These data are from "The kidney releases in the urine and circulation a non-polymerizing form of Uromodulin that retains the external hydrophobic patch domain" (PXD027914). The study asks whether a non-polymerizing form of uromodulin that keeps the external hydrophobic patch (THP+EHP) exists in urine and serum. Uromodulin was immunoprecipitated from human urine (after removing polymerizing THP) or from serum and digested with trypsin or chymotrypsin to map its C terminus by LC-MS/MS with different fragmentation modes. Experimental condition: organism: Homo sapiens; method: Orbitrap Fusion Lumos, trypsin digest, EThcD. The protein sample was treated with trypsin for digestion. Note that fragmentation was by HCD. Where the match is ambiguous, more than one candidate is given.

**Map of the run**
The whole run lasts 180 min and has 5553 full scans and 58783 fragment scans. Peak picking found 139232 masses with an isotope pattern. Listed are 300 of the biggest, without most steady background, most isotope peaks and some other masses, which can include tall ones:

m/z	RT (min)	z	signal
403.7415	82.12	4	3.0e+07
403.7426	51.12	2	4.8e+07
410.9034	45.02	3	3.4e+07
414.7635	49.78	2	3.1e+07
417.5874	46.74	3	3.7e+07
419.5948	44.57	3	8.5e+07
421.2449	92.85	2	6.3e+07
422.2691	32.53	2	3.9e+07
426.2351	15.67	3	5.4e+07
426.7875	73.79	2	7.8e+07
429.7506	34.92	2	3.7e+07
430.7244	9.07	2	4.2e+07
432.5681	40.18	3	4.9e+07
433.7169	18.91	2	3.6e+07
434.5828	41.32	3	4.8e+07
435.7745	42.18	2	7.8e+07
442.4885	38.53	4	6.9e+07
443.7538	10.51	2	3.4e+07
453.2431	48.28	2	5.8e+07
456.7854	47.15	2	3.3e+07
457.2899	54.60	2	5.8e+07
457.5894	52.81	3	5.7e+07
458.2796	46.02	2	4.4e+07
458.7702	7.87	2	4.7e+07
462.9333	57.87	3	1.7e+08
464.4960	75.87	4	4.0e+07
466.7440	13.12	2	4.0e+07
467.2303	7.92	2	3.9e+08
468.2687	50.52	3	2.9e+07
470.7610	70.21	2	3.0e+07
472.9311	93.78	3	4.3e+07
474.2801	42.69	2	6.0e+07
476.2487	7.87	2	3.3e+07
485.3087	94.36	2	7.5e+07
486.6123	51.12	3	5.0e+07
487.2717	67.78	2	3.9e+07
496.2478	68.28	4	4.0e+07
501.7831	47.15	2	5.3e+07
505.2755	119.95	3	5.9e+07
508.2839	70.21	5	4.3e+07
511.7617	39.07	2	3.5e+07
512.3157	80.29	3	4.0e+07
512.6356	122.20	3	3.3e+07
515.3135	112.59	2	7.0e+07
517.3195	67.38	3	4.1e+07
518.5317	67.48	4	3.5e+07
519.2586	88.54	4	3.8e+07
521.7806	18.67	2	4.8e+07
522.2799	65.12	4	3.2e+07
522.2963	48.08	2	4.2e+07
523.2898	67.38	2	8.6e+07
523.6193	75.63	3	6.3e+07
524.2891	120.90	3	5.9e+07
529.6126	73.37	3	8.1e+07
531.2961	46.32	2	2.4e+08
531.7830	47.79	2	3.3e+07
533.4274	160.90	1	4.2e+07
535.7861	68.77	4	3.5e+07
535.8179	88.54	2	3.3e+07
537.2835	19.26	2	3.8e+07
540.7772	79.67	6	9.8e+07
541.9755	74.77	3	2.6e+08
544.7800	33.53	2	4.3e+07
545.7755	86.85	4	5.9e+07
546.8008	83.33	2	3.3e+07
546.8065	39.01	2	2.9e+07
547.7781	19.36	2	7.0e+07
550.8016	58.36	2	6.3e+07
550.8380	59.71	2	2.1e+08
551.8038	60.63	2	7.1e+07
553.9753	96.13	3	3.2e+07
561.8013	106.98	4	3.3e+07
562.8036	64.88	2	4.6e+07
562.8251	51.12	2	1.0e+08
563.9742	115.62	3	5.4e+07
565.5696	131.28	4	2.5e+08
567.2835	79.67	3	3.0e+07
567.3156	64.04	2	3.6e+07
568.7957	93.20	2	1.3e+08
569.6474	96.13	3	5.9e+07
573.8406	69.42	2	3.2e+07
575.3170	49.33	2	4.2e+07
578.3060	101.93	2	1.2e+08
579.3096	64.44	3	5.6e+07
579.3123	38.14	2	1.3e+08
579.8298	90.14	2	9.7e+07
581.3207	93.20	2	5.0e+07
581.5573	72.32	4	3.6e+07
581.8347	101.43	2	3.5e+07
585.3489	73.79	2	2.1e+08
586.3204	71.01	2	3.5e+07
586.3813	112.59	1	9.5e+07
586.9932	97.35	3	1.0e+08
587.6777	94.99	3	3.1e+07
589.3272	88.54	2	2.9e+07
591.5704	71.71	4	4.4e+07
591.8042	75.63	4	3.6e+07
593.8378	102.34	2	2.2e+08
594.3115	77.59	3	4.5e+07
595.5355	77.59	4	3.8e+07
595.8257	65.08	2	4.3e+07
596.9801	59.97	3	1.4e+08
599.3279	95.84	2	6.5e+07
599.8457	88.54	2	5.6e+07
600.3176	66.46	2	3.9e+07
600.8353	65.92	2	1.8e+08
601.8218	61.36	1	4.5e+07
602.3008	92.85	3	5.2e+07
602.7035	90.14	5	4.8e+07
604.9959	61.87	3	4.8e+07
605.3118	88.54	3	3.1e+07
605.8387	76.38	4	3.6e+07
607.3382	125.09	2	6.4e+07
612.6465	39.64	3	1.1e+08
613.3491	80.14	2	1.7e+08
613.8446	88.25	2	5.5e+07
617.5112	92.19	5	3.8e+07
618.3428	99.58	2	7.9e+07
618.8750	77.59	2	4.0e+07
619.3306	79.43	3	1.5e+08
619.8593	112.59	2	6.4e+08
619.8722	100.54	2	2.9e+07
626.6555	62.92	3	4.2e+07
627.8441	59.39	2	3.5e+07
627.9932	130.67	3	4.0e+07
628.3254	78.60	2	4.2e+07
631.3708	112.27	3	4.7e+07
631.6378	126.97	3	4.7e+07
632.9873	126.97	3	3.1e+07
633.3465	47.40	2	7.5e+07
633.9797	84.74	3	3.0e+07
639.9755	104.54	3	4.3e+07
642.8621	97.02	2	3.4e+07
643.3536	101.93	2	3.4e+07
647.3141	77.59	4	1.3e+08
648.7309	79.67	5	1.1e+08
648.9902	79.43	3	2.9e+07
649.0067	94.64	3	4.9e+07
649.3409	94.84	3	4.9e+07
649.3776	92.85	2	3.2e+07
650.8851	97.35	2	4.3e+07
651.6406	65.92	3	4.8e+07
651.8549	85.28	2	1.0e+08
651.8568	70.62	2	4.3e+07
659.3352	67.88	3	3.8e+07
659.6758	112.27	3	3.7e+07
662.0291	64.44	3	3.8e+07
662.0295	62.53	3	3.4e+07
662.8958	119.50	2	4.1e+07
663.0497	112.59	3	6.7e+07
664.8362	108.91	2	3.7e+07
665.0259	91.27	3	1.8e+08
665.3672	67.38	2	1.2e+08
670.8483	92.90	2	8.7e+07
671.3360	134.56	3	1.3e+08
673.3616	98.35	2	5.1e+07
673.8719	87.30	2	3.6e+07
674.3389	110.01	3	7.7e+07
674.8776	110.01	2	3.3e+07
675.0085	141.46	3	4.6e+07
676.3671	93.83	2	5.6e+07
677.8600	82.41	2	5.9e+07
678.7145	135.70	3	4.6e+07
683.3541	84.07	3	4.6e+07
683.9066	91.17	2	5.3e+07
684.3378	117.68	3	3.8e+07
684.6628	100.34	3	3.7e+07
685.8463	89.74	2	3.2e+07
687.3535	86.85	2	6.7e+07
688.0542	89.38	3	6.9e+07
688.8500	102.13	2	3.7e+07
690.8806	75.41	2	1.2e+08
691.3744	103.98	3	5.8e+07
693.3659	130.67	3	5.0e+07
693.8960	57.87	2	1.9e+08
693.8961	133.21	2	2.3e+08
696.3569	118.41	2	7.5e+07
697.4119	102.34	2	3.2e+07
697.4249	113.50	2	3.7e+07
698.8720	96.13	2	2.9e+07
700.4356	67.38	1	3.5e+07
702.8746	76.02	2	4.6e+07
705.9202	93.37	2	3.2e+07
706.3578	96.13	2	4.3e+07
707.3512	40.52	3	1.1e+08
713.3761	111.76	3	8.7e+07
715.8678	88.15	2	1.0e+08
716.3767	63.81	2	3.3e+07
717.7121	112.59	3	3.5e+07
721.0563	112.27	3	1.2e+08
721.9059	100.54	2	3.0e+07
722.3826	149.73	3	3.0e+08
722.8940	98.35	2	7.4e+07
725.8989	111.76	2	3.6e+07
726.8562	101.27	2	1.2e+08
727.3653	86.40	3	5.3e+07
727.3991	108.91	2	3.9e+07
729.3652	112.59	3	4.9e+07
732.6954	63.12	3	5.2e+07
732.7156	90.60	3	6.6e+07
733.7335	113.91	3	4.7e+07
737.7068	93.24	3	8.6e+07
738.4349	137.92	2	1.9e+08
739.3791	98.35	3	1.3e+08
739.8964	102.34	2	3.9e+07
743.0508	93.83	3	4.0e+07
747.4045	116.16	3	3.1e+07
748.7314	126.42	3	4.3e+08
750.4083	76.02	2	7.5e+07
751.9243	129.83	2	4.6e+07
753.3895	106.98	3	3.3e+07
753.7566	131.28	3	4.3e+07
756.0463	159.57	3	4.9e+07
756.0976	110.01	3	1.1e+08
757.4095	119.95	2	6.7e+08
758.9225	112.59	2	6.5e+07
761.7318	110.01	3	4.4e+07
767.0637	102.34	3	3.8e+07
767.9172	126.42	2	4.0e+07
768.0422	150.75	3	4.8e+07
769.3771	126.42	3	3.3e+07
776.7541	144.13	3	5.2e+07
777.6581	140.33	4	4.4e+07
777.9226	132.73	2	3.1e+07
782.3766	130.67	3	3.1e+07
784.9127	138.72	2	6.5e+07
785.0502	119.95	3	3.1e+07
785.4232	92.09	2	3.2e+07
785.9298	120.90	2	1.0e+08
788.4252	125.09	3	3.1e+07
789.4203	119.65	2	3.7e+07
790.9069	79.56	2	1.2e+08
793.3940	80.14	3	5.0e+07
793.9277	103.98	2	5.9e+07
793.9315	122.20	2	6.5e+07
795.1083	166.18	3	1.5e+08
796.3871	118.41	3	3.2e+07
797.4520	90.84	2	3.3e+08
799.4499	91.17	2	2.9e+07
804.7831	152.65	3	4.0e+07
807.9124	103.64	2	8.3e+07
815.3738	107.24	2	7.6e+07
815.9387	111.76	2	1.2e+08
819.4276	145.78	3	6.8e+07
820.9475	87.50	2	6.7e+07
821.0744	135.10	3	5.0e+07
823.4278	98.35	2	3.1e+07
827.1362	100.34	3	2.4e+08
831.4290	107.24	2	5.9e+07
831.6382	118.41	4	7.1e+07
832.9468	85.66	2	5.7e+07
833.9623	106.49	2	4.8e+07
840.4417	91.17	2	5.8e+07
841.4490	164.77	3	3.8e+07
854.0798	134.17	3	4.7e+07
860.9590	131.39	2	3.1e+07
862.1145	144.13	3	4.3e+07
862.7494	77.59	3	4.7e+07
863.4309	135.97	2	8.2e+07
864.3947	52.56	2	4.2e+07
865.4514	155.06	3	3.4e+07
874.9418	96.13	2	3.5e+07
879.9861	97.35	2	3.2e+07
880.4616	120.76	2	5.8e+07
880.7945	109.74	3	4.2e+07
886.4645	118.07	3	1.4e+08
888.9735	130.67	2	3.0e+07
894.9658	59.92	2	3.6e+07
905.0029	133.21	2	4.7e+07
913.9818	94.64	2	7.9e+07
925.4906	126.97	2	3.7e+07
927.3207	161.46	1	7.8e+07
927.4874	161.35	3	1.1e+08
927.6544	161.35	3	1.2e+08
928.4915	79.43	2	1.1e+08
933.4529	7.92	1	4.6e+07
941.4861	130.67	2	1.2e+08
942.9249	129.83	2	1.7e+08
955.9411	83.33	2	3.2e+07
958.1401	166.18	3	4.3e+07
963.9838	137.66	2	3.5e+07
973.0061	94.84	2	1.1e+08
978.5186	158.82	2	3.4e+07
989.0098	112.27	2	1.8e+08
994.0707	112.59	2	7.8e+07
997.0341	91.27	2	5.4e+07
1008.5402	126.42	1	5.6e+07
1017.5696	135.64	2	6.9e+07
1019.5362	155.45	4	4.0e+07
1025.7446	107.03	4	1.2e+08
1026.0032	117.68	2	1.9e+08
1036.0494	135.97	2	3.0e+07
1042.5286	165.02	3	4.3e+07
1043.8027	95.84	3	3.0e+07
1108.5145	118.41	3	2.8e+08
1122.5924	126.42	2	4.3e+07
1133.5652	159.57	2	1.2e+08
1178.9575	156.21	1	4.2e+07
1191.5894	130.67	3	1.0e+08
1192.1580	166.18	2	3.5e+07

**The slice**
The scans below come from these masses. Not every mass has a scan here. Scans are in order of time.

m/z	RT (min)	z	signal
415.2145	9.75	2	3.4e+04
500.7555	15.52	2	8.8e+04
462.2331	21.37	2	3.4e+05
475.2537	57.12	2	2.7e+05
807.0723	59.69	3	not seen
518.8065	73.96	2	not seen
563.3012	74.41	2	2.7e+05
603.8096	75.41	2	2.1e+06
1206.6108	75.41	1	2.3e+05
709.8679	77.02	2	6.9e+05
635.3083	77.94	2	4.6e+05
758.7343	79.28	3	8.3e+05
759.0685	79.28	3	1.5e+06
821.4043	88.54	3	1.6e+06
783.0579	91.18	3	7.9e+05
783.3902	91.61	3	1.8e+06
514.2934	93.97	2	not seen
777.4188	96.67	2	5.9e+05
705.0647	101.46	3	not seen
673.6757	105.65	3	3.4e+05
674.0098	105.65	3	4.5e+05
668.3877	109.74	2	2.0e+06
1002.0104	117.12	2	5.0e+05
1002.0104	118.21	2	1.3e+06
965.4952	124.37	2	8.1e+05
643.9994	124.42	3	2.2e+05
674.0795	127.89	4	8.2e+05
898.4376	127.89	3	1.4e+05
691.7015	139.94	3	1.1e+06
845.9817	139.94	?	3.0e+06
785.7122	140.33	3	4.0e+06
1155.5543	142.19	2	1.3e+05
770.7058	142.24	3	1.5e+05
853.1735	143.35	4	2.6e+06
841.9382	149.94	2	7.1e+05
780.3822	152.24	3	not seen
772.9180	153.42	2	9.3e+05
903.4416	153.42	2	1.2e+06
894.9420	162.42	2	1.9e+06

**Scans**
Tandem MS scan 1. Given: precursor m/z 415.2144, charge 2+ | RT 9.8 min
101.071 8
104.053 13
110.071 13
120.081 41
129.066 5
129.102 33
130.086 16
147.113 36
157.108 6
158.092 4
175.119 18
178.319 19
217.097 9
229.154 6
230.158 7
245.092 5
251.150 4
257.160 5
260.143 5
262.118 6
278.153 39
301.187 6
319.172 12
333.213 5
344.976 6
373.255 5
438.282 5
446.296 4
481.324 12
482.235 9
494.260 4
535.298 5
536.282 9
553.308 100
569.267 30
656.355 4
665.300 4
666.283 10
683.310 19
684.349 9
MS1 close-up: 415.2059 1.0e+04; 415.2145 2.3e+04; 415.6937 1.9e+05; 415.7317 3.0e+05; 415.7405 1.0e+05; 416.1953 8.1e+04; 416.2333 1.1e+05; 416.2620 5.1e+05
Fragment annotation: 110.071 imm H, 129.102 y1-H2O, 130.086 y1-NH3, 147.113 y1, 251.150 b2, 301.187 y3, 665.300 b6-H2O, 683.310 b6
Candidates:
1. HLDYPGK 0.80

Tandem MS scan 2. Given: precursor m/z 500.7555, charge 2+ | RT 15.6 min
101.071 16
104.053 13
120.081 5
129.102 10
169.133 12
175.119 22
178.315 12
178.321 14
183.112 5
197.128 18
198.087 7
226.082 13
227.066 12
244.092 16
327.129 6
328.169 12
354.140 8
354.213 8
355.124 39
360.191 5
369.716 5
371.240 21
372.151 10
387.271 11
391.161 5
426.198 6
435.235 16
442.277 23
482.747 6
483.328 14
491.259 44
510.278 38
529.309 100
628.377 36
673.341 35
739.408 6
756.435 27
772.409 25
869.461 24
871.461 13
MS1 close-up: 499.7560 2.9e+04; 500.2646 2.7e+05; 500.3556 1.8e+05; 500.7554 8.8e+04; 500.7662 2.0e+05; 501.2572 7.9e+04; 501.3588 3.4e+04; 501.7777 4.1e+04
Fragment annotation: 104.053 imm M, 175.119 y1, 328.169 b3, 360.191 int PVY, 435.235 y7++, 510.278 y4, 673.341 y5, 772.409 y6, 869.461 y7
Candidates:
1. MPVYPTHR 0.99
Probable second peptide in the scan: QDQVSAPVR [z=2] - 244.092 b2, 371.240 y3, 372.151 b3, 442.277 y4, 529.309 y5, 628.377 y6, 756.435 y7, 871.461 y8

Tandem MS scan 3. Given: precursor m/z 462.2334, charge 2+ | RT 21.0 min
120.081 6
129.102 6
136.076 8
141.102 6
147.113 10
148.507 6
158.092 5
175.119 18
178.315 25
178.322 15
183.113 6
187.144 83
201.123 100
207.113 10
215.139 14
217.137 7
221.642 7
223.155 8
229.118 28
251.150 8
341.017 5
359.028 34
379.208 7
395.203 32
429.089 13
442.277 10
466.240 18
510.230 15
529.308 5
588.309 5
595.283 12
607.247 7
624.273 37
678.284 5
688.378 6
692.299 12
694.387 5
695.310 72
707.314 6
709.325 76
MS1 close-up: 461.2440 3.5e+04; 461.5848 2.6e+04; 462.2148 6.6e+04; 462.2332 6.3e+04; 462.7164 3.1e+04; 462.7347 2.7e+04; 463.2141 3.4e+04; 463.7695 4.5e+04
Fragment annotation: 120.081 imm F, 158.092 y1-NH3, 175.119 y1, 187.144 a2, 215.139 b2, 379.208 y3, 466.240 y4, 595.283 y5, 692.299 y6-NH3, 709.325 y6
Candidates:
1. TLNESGFR 0.99

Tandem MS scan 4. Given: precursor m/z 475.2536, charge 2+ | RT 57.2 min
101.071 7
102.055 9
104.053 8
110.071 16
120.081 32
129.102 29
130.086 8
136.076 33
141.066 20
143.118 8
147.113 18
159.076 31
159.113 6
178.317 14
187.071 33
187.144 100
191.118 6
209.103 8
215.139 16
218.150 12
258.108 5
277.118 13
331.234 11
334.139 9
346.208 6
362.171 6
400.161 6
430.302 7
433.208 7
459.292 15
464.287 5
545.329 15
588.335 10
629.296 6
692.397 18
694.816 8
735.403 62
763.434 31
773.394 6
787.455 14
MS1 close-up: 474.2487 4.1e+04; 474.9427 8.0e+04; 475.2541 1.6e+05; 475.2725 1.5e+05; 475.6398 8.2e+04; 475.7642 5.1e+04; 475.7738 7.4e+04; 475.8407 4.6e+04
Fragment annotation: 102.055 imm E, 120.081 imm F, 129.102 y1-H2O, 130.086 y1-NH3, 147.113 y1, 159.076 a2, 187.071 b2, 218.150 y2, 258.108 b3, 331.234 y3, 334.139 int AFD, 362.171 int FDV, 430.302 y4, 433.208 int AFDV, 545.329 y5, 692.397 y6, 763.434 y7
Candidates:
1. GEAFDVLAK 0.99
Probable second peptide in the scan: TIFELQAK [z=2] - 215.139 b2, 346.208 y3, 459.292 y4, 588.335 y5, 735.403 y6

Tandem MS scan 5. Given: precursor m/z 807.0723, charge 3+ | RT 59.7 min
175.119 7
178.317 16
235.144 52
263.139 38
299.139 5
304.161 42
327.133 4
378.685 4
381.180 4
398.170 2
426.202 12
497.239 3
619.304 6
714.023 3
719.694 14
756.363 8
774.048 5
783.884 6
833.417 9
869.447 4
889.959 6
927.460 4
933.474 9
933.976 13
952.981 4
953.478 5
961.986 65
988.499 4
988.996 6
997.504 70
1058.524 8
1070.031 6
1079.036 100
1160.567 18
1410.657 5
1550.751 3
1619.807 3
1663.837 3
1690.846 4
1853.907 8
Fragment annotation: 175.119 y1, 235.144 a2, 263.139 b2, 299.139 int YY-CO, 304.161 y2, 327.133 int YY, 378.685 y6++, 398.170 int YYA, 426.202 b3, 497.239 b4, 619.304 y5, 719.694 y20+++, 756.363 y6, 774.048 y21+++, 783.884 y14++, 833.417 y15++, 869.447 y7, 889.959 y16++, 933.474 y17++, 933.976 y17++ iso1, 952.981 y18-H2O++, 953.478 y18-NH3++, 961.986 y18++, 988.499 y19-H2O++, 988.996 y19-NH3++, 997.504 y19++, 1058.524 b20++, 1070.031 y20-H2O++, 1079.036 y20++, 1160.567 y21++, 1410.657 y13, 1550.751 b15, 1663.837 b16
Candidates:
1. VYYAGSLVRPGGNSELHTVDER 0.99

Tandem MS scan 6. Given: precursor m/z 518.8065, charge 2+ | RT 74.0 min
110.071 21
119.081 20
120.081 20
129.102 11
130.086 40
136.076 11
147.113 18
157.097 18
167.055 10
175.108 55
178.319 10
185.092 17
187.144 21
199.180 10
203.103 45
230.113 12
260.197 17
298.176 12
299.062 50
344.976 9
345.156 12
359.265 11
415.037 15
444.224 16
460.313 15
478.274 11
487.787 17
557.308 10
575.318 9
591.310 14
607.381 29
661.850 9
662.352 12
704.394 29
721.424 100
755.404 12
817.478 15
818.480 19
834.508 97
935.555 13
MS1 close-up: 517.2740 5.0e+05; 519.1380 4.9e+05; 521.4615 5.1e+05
Fragment annotation: 120.081 imm F, 129.102 y1-H2O, 130.086 y1-NH3, 147.113 y1, 175.108 a2, 185.092 b2-H2O, 203.103 b2, 260.197 y2, 298.176 b3-H2O, 359.265 y3, 460.313 y4, 607.381 y5, 704.394 y6-NH3, 721.424 y6, 817.478 y7-NH3, 834.508 y7, 935.555 y8
Candidates:
1. TTINFTVLK 0.50
2. TTINFTVIK 0.50
Leucine and isoleucine cannot be told apart here.

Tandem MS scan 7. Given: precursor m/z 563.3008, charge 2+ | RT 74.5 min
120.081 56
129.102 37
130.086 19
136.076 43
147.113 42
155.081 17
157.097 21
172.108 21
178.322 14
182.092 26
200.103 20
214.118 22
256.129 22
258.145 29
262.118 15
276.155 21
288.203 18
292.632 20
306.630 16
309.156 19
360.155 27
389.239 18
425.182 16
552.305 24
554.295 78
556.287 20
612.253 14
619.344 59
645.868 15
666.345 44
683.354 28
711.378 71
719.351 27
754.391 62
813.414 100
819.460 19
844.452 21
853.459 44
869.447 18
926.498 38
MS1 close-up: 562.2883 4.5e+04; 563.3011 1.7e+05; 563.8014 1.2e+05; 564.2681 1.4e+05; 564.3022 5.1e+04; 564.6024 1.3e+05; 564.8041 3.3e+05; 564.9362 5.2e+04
Fragment annotation: 120.081 imm F, 129.102 y1-H2O, 130.086 y1-NH3, 136.076 imm Y, 147.113 y1, 172.108 a2, 182.092 b2-H2O, 200.103 b2, 258.145 y2-H2O, 262.118 int FN, 276.155 y2, 389.239 y3, 425.182 int FNY, 552.305 y4, 554.295 precursor-H2O++, 556.287 b5-H2O, 666.345 y5, 719.351 b6-H2O, 813.414 y6, 926.498 y7
Candidates:
1. QAIFNYLEK 0.99

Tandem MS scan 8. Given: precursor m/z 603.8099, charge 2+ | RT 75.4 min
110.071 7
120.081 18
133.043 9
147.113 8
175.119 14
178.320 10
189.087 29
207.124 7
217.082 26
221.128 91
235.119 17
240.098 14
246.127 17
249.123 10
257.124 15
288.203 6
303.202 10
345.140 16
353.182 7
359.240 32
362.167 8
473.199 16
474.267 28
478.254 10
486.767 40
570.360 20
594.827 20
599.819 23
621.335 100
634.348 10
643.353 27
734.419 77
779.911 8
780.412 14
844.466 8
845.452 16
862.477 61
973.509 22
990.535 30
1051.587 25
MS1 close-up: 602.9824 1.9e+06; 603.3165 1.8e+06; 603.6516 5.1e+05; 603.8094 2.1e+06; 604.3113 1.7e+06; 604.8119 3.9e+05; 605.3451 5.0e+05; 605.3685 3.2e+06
Fragment annotation: 120.081 imm F, 175.119 y1, 189.087 a2, 217.082 b2, 257.124 int QQ, 288.203 y2, 345.140 b3, 359.240 y3, 473.199 b4, 474.267 y4, 486.767 y8-H2O++, 621.335 y5, 734.419 y6, 844.466 y7-H2O, 845.452 y7-NH3, 862.477 y7, 973.509 y8-NH3, 990.535 y8
Candidates:
1. SEQQIFDALR 0.99

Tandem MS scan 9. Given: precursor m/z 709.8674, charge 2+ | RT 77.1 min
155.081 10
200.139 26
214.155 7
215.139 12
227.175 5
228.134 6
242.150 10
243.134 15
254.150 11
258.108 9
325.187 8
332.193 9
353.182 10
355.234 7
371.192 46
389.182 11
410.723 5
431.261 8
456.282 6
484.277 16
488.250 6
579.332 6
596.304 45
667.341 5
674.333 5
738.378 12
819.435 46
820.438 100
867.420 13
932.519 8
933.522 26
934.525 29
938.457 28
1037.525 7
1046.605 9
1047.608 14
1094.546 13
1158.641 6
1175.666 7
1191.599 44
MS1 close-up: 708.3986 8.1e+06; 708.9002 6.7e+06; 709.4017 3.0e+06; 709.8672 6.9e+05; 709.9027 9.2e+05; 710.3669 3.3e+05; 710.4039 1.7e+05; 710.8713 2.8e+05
Fragment annotation: 200.139 a2, 228.134 b2, 254.150 int PGV, 325.187 b3, 596.304 y11++, 667.341 y5, 738.378 y6, 867.420 y7, 938.457 y8, 1037.525 y9, 1094.546 y10, 1191.599 y11
Candidates:
1. NIPGVAEAEYISR 0.99
Probable second peptide in the scan: IEQLLPYQVNAK [z=2] - 243.134 b2, 332.193 y3, 371.192 b3, 431.261 y4, 484.277 b4, 819.435 y7, 932.519 y8

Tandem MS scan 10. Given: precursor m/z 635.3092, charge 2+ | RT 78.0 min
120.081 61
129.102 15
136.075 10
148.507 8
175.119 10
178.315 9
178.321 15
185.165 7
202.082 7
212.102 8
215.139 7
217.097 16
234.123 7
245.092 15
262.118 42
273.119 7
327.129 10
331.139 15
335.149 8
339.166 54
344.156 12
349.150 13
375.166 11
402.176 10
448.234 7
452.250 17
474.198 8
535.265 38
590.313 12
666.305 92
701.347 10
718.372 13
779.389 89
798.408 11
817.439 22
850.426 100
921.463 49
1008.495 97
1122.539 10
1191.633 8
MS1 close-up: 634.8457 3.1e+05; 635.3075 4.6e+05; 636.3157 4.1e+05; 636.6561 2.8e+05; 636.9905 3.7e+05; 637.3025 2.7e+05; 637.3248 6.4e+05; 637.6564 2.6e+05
Fragment annotation: 120.081 imm F, 175.119 y1, 202.082 int NS, 234.123 a2, 245.092 b2-NH3, 262.118 b2, 273.119 int NSA, 331.139 b3-H2O, 335.149 y2, 344.156 int NSAA, 349.150 b3, 402.176 b4-H2O, 448.234 y3, 474.198 b5-NH3, 535.265 y4, 666.305 y5, 779.389 y6, 850.426 y7, 921.463 y8, 1008.495 y9, 1122.539 y10
Candidates:
1. FNSAAIMSLC[Carbamidomethyl]R 0.99

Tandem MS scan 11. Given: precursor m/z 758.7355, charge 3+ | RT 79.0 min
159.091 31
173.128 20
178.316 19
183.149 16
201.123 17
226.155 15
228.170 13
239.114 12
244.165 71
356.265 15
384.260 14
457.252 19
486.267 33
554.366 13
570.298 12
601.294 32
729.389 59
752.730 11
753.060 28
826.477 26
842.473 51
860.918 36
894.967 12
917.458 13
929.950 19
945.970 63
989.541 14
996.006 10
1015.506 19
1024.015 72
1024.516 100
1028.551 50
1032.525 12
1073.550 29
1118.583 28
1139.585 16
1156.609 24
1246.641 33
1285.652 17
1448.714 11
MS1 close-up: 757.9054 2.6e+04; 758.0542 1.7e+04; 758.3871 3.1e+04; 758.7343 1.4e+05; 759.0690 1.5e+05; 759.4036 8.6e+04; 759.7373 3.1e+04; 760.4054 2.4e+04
Fragment annotation: 159.091 imm W, 226.155 y2-H2O, 228.170 b2, 244.165 y2, 356.265 a4, 384.260 b4, 486.267 y4, 554.366 b6, 570.298 y9-NH3++, 601.294 y5, 729.389 y6, 752.730 precursor-H2O+++, 753.060 precursor-NH3+++, 826.477 b9, 842.473 y7, 860.918 y14++, 894.967 b16++, 917.458 y15++, 945.970 y16++, 989.541 b10, 1015.506 y18-NH3++, 1024.015 y18++, 1024.516 y18++ iso1, 1028.551 y8, 1073.550 y19++, 1118.583 b11, 1139.585 y9-NH3, 1156.609 y9, 1246.641 b12, 1285.652 y10, 1448.714 y11
Candidates:
1. KVGVGLGTNYEQWLKDNQPK 0.99

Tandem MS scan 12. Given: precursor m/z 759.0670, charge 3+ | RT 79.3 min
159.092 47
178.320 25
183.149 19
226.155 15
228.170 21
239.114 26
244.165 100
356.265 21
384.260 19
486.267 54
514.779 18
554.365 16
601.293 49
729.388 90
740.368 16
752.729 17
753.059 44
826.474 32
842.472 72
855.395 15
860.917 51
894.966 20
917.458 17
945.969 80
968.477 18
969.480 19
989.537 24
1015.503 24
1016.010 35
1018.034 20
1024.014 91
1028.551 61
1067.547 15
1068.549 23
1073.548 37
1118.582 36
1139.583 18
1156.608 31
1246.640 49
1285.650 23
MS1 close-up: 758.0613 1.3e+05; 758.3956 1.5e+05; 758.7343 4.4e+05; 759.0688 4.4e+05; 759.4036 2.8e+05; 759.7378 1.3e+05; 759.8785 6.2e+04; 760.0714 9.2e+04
Fragment annotation: 159.092 imm W, 226.155 y2-H2O, 228.170 b2, 244.165 y2, 356.265 a4, 384.260 b4, 486.267 y4, 514.779 y8++, 554.365 b6, 601.293 y5, 729.388 y6, 752.729 precursor-H2O+++, 753.059 precursor-NH3+++, 826.474 b9, 842.472 y7, 860.917 y14++, 894.966 b16++, 917.458 y15++, 945.969 y16++, 989.537 b10, 1015.503 y18-NH3++, 1016.010 b18++, 1024.014 y18++, 1028.551 y8, 1073.548 y19++, 1118.582 b11, 1139.583 y9-NH3, 1156.608 y9, 1246.640 b12, 1285.650 y10
Candidates:
1. KVGVGLGTNYEQWLKDNQPK isolated at M+1 0.99

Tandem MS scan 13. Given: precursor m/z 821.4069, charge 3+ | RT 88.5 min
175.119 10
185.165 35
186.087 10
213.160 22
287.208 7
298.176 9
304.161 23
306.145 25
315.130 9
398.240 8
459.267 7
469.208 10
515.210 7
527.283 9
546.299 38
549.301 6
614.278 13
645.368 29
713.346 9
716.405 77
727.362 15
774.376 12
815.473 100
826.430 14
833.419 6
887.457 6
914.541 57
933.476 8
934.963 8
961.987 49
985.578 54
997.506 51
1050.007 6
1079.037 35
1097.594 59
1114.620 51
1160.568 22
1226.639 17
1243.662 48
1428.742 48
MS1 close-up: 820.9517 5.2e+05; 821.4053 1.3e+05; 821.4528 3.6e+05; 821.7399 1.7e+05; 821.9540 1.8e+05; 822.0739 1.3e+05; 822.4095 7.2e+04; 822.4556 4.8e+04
Fragment annotation: 175.119 y1, 304.161 y2, 306.145 b2, 469.208 b3, 833.419 y15++, 933.476 y17++, 961.987 y18++, 997.506 y19++, 1079.037 y20++, 1160.568 y21++
Candidates:
1. [Carbamyl]-VYYAGSLVRPGGNSELHTVDER 0.30

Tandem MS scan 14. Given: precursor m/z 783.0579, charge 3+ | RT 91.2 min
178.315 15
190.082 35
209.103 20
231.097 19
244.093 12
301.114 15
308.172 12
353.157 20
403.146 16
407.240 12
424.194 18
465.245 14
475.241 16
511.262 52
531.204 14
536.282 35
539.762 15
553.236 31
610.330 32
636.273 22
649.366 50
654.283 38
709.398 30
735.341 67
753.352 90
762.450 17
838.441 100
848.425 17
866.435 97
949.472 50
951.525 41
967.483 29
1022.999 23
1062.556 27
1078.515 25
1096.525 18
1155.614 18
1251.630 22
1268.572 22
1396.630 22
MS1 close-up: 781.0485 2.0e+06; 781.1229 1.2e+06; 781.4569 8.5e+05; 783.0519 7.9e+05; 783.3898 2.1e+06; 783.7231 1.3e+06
Fragment annotation: 190.082 y3, 209.103 int HA, 231.097 int ET, 244.093 int DQ, 301.114 int GDQ, 308.172 int VHA, 353.157 b3, 403.146 int TEGD, 407.240 int VVHA, 424.194 b4, 465.245 int EVVH, 475.241 b9-H2O++, 511.262 y6, 539.762 b10-H2O++, 553.236 b5, 610.330 y7, 636.273 b6-H2O, 654.283 b6, 709.398 y8, 735.341 b7-H2O, 753.352 b7, 838.441 y9, 848.425 b8-H2O, 866.435 b8, 949.472 b9-H2O, 951.525 y10, 967.483 b9, 1022.999 b19++, 1062.556 y11-NH3, 1078.515 b10-H2O, 1096.525 b10, 1251.630 y13, 1268.572 b12, 1396.630 b13
Candidates:
1. SQHAETVLTEGDQIEVVHAIGGG 0.99

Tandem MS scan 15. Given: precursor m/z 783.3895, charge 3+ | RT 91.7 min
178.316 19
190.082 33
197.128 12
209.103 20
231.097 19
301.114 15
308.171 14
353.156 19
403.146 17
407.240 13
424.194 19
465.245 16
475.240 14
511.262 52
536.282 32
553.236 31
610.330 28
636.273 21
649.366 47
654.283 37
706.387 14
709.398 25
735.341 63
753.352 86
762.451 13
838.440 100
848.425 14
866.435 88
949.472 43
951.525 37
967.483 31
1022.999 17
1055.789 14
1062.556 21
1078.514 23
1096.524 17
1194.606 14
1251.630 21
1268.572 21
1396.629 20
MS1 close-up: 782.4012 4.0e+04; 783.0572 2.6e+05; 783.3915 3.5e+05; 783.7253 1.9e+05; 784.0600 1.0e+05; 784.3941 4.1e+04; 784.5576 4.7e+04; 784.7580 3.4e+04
Fragment annotation: 190.082 y3, 209.103 int HA, 231.097 int ET, 301.114 int GDQ, 308.171 int VHA, 353.156 b3, 403.146 int TEGD, 407.240 int VVHA, 424.194 b4, 465.245 int EVVH, 475.240 b9-H2O++, 511.262 y6, 553.236 b5, 610.330 y7, 636.273 b6-H2O, 654.283 b6, 709.398 y8, 735.341 b7-H2O, 753.352 b7, 838.440 y9, 848.425 b8-H2O, 866.435 b8, 949.472 b9-H2O, 951.525 y10, 967.483 b9, 1022.999 b19++, 1062.556 y11-NH3, 1078.514 b10-H2O, 1096.524 b10, 1194.606 y12, 1251.630 y13, 1268.572 b12, 1396.629 b13
Candidates:
1. SQHAETVLTEGDQIEVVHAIGGG isolated at M+1 0.99

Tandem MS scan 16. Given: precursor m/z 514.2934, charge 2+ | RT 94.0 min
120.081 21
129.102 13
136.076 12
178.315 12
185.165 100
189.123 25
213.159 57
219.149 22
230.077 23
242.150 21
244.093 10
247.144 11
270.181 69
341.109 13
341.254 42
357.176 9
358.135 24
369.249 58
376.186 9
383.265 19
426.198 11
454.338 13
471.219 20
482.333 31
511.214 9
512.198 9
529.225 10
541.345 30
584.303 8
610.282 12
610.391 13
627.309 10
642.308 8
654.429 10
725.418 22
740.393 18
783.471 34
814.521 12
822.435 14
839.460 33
Fragment annotation: 185.165 a2, 189.123 y2, 213.159 b2, 230.077 int DN, 242.150 int IQ, 244.093 int QD, 270.181 b3, 341.254 a4, 357.176 int IQD, 358.135 int QDN, 369.249 b4, 383.265 int LGVI, 454.338 a5, 471.219 int IQDN, 482.333 b5, 529.225 y5-NH3, 610.391 b6, 642.308 y6-NH3, 725.418 b7, 740.393 y7-H2O, 822.435 b8-NH3, 839.460 b8
Candidates:
1. VLGVIQDNLG 0.99

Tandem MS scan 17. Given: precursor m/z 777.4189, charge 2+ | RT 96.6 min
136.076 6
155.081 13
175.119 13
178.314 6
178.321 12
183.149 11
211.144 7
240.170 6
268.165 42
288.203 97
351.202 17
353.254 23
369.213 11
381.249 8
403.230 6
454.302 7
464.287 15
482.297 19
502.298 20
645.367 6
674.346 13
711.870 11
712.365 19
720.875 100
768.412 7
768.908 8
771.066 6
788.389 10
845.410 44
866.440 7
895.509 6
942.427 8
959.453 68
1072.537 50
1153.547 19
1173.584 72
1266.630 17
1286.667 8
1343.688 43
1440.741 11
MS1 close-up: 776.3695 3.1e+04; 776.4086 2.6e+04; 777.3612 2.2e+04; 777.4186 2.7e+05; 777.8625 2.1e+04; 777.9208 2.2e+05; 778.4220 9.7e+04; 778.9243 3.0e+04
Fragment annotation: 155.081 int PG, 175.119 y1, 183.149 a2, 211.144 b2, 240.170 a3, 268.165 b3, 288.203 y2, 353.254 a4, 369.213 int PGLT, 381.249 b4, 403.230 y3, 454.302 a5, 464.287 b5-H2O, 482.297 b5, 502.298 y4, 674.346 y6, 711.870 y14-H2O++, 712.365 y14-NH3++, 720.875 y14++, 768.412 precursor-H2O++, 768.908 precursor-NH3++, 788.389 y7, 845.410 y8, 942.427 y9-NH3, 959.453 y9, 1072.537 y10, 1173.584 y11, 1266.630 b13, 1286.667 y12, 1343.688 y13, 1440.741 y14
Candidates:
1. IPGLTLNGNGDVDLR 0.99

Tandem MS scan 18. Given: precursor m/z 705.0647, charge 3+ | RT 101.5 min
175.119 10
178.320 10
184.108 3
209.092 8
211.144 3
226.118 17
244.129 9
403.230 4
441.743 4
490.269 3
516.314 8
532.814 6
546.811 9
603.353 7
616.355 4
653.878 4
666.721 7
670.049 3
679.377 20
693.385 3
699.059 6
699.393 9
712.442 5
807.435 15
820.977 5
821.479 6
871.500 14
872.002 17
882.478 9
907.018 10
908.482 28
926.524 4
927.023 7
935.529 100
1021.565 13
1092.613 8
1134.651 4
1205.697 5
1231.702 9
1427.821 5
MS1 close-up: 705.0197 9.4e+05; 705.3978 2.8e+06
Fragment annotation: 175.119 y1, 211.144 int PL, 226.118 b2-H2O, 244.129 b2, 403.230 y3, 441.743 b9++, 490.269 b10++, 516.314 y4, 546.811 b11++, 603.353 b12++, 616.355 y10++, 653.878 b13++, 666.721 y18+++, 679.377 y5, 699.059 precursor-H2O+++, 699.393 precursor-NH3+++, 807.435 y6, 820.977 y14++, 821.479 y14++ iso1, 871.500 y15++, 872.002 y15++ iso1, 882.478 b9, 907.018 y16++, 908.482 y7, 926.524 y17-H2O++, 927.023 y17-NH3++, 935.529 y17++, 1021.565 y8, 1092.613 b11, 1134.651 y9, 1205.697 b12, 1231.702 y10, 1427.821 y12
Candidates:
1. DKGATGRPVPLLTQYLLDR 0.99

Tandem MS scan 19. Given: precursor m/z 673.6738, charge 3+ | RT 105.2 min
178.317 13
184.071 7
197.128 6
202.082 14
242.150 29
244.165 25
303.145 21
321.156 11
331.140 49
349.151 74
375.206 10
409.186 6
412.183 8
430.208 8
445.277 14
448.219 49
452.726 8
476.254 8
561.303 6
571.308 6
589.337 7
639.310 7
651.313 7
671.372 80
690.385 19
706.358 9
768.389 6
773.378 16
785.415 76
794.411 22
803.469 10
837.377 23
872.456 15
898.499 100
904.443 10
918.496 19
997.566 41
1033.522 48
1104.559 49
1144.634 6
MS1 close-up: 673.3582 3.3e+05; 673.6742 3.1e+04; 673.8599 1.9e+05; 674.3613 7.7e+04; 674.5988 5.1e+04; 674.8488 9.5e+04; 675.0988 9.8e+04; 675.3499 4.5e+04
Fragment annotation: 409.186 y3, 571.308 b5, 651.313 y5, 773.378 y7-CH4SO, 837.377 y7
Candidates:
1. LEQSLIQEGALGEELSM[Oxidation]R 0.45
2. IEQSLIQEGALGEELSM[Oxidation]R 0.15
Leucine and isoleucine cannot be told apart here.

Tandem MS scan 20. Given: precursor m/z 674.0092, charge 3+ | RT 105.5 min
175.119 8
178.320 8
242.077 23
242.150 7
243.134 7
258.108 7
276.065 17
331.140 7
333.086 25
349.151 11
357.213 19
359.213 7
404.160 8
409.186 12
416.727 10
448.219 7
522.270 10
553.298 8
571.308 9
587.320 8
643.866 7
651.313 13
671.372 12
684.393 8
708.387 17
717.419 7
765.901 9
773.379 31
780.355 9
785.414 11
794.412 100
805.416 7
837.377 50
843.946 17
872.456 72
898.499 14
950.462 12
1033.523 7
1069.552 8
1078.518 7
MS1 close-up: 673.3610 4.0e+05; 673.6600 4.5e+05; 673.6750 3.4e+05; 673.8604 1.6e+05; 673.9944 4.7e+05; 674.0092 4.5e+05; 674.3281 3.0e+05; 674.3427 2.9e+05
Fragment annotation: 175.119 y1, 242.150 int GAL, 243.134 b2, 258.108 int EGA, 409.186 y3, 522.270 y4, 553.298 b5-H2O, 571.308 b5, 651.313 y5, 684.393 b6, 773.379 y7-CH4SO, 780.355 y6, 837.377 y7, 950.462 y8, 1069.552 b10, 1078.518 y10
Candidates:
1. LEQSLIQEGALGEELSM[Oxidation]R isolated at M+1 0.50
2. IEQSLIQEGALGEELSM[Oxidation]R isolated at M+1 0.50
Leucine and isoleucine cannot be told apart here.

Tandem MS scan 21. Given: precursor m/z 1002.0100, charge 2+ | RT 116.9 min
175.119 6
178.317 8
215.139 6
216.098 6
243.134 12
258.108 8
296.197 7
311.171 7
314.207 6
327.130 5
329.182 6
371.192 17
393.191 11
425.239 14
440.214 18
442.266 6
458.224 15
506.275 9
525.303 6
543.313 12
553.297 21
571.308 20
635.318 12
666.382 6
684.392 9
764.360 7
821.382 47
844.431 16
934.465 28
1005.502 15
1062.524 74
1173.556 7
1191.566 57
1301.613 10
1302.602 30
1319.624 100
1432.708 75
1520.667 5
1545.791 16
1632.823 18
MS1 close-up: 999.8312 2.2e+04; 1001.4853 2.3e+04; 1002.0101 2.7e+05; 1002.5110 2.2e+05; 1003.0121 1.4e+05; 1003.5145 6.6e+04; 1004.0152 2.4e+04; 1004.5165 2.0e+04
Fragment annotation: 175.119 y1, 215.139 a2, 216.098 int QS, 243.134 b2, 258.108 int EQ, 296.197 int SLI-H2O, 311.171 int QSL-H2O, 314.207 int SLI, 329.182 int QSL, 371.192 b3, 393.191 y3, 440.214 b4-H2O, 442.266 int QSLI, 458.224 b4, 506.275 y4, 543.313 a5, 553.297 b5-H2O, 571.308 b5, 635.318 y5, 666.382 b6-H2O, 684.392 b6, 764.360 y6, 821.382 y7, 934.465 y8, 1005.502 y9, 1062.524 y10, 1173.556 y11-H2O, 1191.566 y11, 1301.613 y12-H2O, 1302.602 y12-NH3, 1319.624 y12, 1432.708 y13, 1545.791 y14, 1632.823 y15
Candidates:
1. LEQSLIQEGALGEELSMR 0.75
2. IEQSLIQEGALGEELSMR 0.25
Leucine and isoleucine cannot be told apart here.

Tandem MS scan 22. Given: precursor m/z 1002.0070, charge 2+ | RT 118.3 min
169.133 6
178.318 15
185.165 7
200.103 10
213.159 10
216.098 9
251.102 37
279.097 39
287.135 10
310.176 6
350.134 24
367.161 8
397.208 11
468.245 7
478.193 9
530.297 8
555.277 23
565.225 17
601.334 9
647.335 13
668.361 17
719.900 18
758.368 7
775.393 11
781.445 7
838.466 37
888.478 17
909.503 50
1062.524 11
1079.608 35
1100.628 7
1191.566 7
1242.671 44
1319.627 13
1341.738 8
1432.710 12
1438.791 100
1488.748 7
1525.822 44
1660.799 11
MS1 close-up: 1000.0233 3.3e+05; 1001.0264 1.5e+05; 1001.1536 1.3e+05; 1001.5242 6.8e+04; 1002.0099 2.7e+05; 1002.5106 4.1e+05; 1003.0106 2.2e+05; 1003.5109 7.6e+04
Fragment annotation: 1062.524 y10, 1191.566 y11, 1319.627 y12, 1432.710 y13
Candidates:
1. LEQSLIQEGALGEELSMR 0.45
2. IEQSLIQEGALGEELSMR 0.15
Leucine and isoleucine cannot be told apart here.

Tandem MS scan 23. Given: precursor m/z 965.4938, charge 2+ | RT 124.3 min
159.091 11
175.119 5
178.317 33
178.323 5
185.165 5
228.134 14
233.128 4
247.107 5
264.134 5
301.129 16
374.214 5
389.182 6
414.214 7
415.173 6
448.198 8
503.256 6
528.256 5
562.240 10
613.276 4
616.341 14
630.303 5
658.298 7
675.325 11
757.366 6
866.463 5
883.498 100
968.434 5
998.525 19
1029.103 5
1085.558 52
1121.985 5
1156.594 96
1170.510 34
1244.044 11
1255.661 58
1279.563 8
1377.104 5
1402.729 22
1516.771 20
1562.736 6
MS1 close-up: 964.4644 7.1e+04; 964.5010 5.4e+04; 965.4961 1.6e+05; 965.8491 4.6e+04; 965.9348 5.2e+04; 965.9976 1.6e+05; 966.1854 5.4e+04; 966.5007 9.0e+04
Fragment annotation: 159.091 imm W, 175.119 y1, 228.134 b2, 301.129 int NW, 374.214 y3, 414.214 b3, 415.173 int NWN, 448.198 int WNF, 503.256 y4, 528.256 b4, 562.240 int NWNF, 616.341 y5, 658.298 b5-NH3, 675.325 b5, 757.366 b6-NH3, 883.498 y8, 998.525 y9, 1085.558 y10, 1156.594 y11, 1255.661 y12, 1402.729 y13, 1516.771 y14
Candidates:
1. INWNFVASDPAVIEQAR 0.99

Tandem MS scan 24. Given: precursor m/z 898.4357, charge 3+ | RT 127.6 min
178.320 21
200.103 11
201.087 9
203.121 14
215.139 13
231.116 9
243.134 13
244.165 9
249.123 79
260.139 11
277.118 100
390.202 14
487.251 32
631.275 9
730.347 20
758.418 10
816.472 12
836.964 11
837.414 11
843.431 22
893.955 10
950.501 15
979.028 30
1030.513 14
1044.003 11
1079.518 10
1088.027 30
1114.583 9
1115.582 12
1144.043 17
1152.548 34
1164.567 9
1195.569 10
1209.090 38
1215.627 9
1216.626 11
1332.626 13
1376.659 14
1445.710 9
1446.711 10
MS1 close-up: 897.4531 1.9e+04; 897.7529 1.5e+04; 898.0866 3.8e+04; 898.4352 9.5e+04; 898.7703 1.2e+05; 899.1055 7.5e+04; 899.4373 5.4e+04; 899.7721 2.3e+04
Fragment annotation: 200.103 y2-H2O, 201.087 y2-NH3, 215.139 int EL-CO, 243.134 int EL, 249.123 a2, 277.118 b2, 390.202 b3, 487.251 y5, 837.414 y15++, 893.955 y16++, 950.501 y17++, 1030.513 y18++, 1079.518 y19-NH3++, 1088.027 y19++, 1144.043 b19-NH3++, 1152.548 b19++, 1195.569 y11, 1209.090 y21++, 1332.626 y12, 1445.710 y13, 1446.711 y13 iso1
Candidates:
1. FELEDC[Carbamidomethyl]LIEVLHNAHKEEPATQA 0.99
Probable second peptide in the scan: MVFTSSADGGSYIC[Carbamidomethyl]TGTLLNNGNSPK [z=3] - 231.116 b2, 244.165 y2, 730.347 y7, 843.431 y8, 1114.583 y11, 1215.627 y12

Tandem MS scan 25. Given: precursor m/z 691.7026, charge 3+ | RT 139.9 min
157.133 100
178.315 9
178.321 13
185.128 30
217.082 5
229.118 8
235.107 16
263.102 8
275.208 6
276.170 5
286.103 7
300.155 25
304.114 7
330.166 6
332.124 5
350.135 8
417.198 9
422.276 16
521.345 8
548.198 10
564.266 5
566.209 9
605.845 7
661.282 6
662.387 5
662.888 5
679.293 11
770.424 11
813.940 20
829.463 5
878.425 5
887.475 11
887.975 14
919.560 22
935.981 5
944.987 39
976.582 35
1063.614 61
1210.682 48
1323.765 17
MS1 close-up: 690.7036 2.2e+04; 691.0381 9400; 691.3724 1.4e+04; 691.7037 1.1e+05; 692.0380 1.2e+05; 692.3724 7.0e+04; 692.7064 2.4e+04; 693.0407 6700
Fragment annotation: 157.133 a2, 185.128 b2, 217.082 int SE, 229.118 int ID, 235.107 int FS, 263.102 int DF, 275.208 y2, 276.170 int FK, 286.103 int SSE-H2O, 300.155 b3, 304.114 int SSE, 330.166 int SEL, 332.124 int DFS-H2O, 350.135 int DFS, 417.198 int SSEL, 422.276 y3, 521.345 y4, 605.845 y11++, 662.387 y12++, 662.888 y12++ iso1, 770.424 y14++, 813.940 y15++, 887.475 y16++, 887.975 y16++ iso1, 919.560 y8, 935.981 y17-H2O++, 944.987 y17++, 976.582 y9, 1063.614 y10, 1210.682 y11, 1323.765 y12
Candidates:
1. AIDFSSELFSGPTSLVFKK 0.99

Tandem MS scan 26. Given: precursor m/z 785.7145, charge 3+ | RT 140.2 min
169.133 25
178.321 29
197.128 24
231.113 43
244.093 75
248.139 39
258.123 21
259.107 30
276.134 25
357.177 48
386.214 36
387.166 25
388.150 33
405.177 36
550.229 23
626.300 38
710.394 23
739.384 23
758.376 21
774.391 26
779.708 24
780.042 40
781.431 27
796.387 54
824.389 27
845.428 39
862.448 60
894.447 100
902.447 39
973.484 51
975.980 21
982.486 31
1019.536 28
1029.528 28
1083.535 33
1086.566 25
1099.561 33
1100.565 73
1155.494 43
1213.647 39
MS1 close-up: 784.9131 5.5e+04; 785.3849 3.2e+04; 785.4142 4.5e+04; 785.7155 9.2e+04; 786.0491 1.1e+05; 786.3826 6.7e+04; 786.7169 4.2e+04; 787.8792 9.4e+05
Fragment annotation: 169.133 int PV-CO, 197.128 int PV, 248.139 a2, 258.123 b2-H2O, 259.107 b2-NH3, 276.134 b2, 386.214 y4, 387.166 b3-H2O, 388.150 b3-NH3, 405.177 b3, 550.229 b4-H2O, 710.394 y7-CH4SO, 774.391 y7, 779.708 precursor-H2O+++, 780.042 precursor-NH3+++, 781.431 y8-CH4SO, 796.387 y14++, 845.428 y8, 862.448 y16-CH4SO++, 894.447 y16++, 975.980 y17++, 982.486 y9, 1019.536 y10-CH4SO, 1083.535 y10
Candidates:
1. QFEYPVFFDVTHALQM[Oxidation]PGGR 0.85
2. QFEYPVFFDVTHSLQMPGGR 0.05
Another sequence also explains some of the peaks.

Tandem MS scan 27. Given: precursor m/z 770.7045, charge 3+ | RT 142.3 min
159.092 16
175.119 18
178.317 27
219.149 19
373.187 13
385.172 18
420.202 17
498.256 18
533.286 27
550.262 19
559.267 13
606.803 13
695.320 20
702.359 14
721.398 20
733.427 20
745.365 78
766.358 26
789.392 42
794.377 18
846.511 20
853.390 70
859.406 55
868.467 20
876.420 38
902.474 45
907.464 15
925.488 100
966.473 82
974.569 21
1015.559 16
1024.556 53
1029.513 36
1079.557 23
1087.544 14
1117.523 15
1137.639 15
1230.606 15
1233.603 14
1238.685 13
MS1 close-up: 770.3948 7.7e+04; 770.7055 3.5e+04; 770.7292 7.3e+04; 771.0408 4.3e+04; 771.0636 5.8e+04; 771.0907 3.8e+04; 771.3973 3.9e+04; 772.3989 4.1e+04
Fragment annotation: 159.092 imm W, 175.119 y1, 219.149 a2, 373.187 y7++, 420.202 y4, 533.286 y5, 559.267 b5-H2O, 745.365 y7, 859.406 y8, 1029.513 y10, 1233.603 y12
Candidates:
1. FVWSGDTVGQGFGINPDIGGMR 0.90
Probable second peptide in the scan: GQHVSEGVLSQTLQIAMLASLK [z=3] - 733.427 y7, 794.377 b8, 846.511 y8, 907.464 b9, 974.569 y9

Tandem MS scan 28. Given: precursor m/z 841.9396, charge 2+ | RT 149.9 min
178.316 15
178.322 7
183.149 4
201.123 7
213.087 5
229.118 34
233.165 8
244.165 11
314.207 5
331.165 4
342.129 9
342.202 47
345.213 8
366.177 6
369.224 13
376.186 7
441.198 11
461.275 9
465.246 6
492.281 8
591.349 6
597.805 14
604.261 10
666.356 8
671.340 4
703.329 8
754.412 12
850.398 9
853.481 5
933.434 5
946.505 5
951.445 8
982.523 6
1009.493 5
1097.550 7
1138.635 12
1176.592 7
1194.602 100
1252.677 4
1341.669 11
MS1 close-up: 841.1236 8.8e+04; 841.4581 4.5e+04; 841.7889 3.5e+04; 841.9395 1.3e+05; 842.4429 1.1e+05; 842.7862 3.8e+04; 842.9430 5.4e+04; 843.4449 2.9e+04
Fragment annotation: 201.123 a2, 213.087 int PD, 229.118 b2, 244.165 y2, 314.207 a3, 342.129 int PDE, 342.202 b3, 345.213 y3, 376.186 int DLF, 441.198 int PDEV, 492.281 y4, 591.349 y5, 597.805 y10++, 604.261 int PDEVY, 671.340 y11++, 703.329 int PDEVYV, 754.412 y6, 853.481 y7, 982.523 y8, 1097.550 y9, 1176.592 y10-H2O, 1194.602 y10, 1341.669 y11
Candidates:
1. IDLFPDEVYVFTPK 0.99

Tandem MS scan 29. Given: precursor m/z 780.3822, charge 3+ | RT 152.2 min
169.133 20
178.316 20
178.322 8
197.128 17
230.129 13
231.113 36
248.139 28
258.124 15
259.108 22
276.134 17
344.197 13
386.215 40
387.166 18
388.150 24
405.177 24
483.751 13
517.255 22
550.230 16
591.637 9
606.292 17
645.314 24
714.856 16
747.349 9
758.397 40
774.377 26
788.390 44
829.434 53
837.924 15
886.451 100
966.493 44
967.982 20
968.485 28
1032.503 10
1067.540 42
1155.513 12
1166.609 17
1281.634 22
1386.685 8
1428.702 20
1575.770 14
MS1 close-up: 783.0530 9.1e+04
Compared with scan 26, this peptide measures about 16.00 Da lighter. The peaks in common include scan 26's b2, b3 and y4. Moved by the same mass, divided by the ion's charge: that scan's y7 to 758.397, y8 to 829.434, y9 to 966.493, y10 to 1067.540, y14++ to 788.390.
Fragment annotation: 169.133 int PV-CO, 197.128 int PV, 248.139 a2, 258.124 b2-H2O, 259.108 b2-NH3, 276.134 b2, 344.197 int PVF, 386.215 y4, 387.166 b3-H2O, 388.150 b3-NH3, 405.177 b3, 483.751 y9++, 517.255 y5, 550.230 b4-H2O, 606.292 int PVFFD, 645.314 y6, 714.856 y13++, 758.397 y7, 774.377 precursor-H2O+++, 788.390 y14++, 829.434 y8, 837.924 y15++, 886.451 y16++, 966.493 y9, 967.982 y17++, 968.485 y17++ iso1, 1032.503 y18++, 1067.540 y10, 1155.513 b9-H2O, 1166.609 y11, 1281.634 y12, 1428.702 y13, 1575.770 y14
Candidates:
1. QFEYPVFFDVTHALQMPGGR 0.99

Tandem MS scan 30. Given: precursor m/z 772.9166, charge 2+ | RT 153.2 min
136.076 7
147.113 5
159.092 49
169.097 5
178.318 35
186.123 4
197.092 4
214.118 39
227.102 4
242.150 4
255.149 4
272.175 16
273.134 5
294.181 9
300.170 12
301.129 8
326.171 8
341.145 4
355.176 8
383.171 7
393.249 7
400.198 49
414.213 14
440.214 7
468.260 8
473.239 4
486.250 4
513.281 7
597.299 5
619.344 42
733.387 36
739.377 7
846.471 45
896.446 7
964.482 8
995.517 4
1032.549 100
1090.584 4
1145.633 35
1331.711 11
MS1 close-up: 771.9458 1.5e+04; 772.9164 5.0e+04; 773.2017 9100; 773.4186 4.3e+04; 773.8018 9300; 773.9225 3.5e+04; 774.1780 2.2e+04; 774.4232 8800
Fragment annotation: 147.113 y1, 159.092 imm W, 186.123 a2, 197.092 b2-NH3, 214.118 b2, 227.102 int PE, 272.175 int WL-CO, 273.134 int NW-CO, 294.181 y2, 300.170 int WL, 301.129 int NW, 326.171 int PEV, 341.145 int NPE, 383.171 b3-NH3, 393.249 y3, 400.198 b3, 414.213 int NWL, 440.214 int NPEV, 473.239 int PEVF, 486.250 int WLW, 513.281 b4, 619.344 y5, 733.387 y6, 846.471 y7, 1032.549 y8, 1145.633 y9, 1331.711 y10
Candidates:
1. VNWLWINPEVFK 0.99

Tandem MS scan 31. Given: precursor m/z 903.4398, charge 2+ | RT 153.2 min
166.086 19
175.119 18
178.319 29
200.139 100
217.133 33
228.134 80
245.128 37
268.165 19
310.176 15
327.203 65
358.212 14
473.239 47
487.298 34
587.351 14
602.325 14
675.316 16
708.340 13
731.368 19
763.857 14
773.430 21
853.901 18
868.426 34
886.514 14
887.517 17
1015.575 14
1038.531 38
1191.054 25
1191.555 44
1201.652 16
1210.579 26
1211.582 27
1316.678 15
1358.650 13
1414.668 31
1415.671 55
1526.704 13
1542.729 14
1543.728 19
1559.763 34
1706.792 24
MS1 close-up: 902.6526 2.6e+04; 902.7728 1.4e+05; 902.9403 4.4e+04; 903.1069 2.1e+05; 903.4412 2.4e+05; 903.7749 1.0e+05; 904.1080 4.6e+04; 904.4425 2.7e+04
Fragment annotation: 175.119 y1, 587.351 y5, 773.430 y6, 853.901 y14++, 886.514 y7, 1015.575 y8, 1201.652 y9, 1316.678 y10, 1542.729 y13-NH3, 1543.728 y13-NH3 iso1, 1559.763 y13, 1706.792 y14
Candidates:
1. VM[Oxidation]GGEDWQ[Deamidated]LWIDALR 0.75

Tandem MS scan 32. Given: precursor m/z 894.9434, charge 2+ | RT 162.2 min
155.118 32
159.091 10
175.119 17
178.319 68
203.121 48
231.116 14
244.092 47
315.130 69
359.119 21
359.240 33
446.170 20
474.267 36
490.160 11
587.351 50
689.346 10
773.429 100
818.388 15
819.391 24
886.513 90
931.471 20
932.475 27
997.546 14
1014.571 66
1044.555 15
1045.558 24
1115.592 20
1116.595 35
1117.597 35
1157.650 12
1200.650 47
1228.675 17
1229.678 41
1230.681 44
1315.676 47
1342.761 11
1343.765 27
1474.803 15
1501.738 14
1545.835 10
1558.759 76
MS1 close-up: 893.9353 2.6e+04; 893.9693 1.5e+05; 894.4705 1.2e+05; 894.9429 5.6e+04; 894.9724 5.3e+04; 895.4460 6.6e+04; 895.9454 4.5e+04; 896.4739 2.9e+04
Fragment annotation: 159.091 imm W, 175.119 y1, 203.121 a2, 231.116 b2, 359.119 int GGED, 359.240 y3, 474.267 y4, 587.351 y5, 773.429 y6, 886.513 y7, 997.546 y8-NH3, 1014.571 y8, 1200.650 y9, 1315.676 y10, 1501.738 y12, 1558.759 y13
Candidates:
1. VMGGEDWQLWIDALR 0.99
Probable second peptide in the scan: DQAMILALLEENDLAK [z=2] - 244.092 b2, 315.130 b3, 446.170 b4, 689.346 y6, 818.388 y7, 931.471 y8, 1044.555 y9, 1115.592 y10, 1228.675 y11

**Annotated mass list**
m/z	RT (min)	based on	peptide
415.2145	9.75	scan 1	HLDYPGK (uncertain)
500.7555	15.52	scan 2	MPVYPTHR
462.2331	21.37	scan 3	TLNESGFR
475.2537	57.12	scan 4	GEAFDVLAK
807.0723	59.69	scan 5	VYYAGSLVRPGGNSELHTVDER
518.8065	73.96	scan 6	TTINFTVLK (I or L uncertain)
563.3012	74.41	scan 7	QAIFNYLEK
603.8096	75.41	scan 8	SEQQIFDALR
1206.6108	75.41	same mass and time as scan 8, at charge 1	SEQQIFDALR
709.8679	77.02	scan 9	NIPGVAEAEYISR
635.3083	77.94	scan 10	FNSAAIMSLC[Carbamidomethyl]R
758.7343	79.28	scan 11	KVGVGLGTNYEQWLKDNQPK
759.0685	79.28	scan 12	KVGVGLGTNYEQWLKDNQPK isolated at M+1
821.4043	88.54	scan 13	[Carbamyl]-VYYAGSLVRPGGNSELHTVDER (only a guess)
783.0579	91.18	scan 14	SQHAETVLTEGDQIEVVHAIGGG
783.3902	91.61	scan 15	SQHAETVLTEGDQIEVVHAIGGG isolated at M+1
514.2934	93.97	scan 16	VLGVIQDNLG
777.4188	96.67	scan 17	IPGLTLNGNGDVDLR
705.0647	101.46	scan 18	DKGATGRPVPLLTQYLLDR
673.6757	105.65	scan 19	LEQSLIQEGALGEELSM[Oxidation]R (only a guess)
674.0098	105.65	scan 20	LEQSLIQEGALGEELSM[Oxidation]R isolated at M+1 (I or L uncertain)
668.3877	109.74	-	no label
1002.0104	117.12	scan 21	LEQSLIQEGALGEELSMR (I or L uncertain)
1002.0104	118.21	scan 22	LEQSLIQEGALGEELSMR (only a guess)
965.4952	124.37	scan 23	INWNFVASDPAVIEQAR
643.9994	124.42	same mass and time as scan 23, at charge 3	INWNFVASDPAVIEQAR
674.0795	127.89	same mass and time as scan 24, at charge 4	FELEDC[Carbamidomethyl]LIEVLHNAHKEEPATQA
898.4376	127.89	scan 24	FELEDC[Carbamidomethyl]LIEVLHNAHKEEPATQA
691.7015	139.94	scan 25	AIDFSSELFSGPTSLVFKK
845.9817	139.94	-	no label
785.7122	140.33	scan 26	QFEYPVFFDVTHALQM[Oxidation]PGGR
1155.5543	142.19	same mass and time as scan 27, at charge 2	FVWSGDTVGQGFGINPDIGGMR
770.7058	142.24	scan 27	FVWSGDTVGQGFGINPDIGGMR
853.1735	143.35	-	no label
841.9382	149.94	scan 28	IDLFPDEVYVFTPK
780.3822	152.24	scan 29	QFEYPVFFDVTHALQMPGGR
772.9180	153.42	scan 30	VNWLWINPEVFK
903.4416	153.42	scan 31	VM[Oxidation]GGEDWQ[Deamidated]LWIDALR (uncertain)
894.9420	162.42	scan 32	VMGGEDWQLWIDALR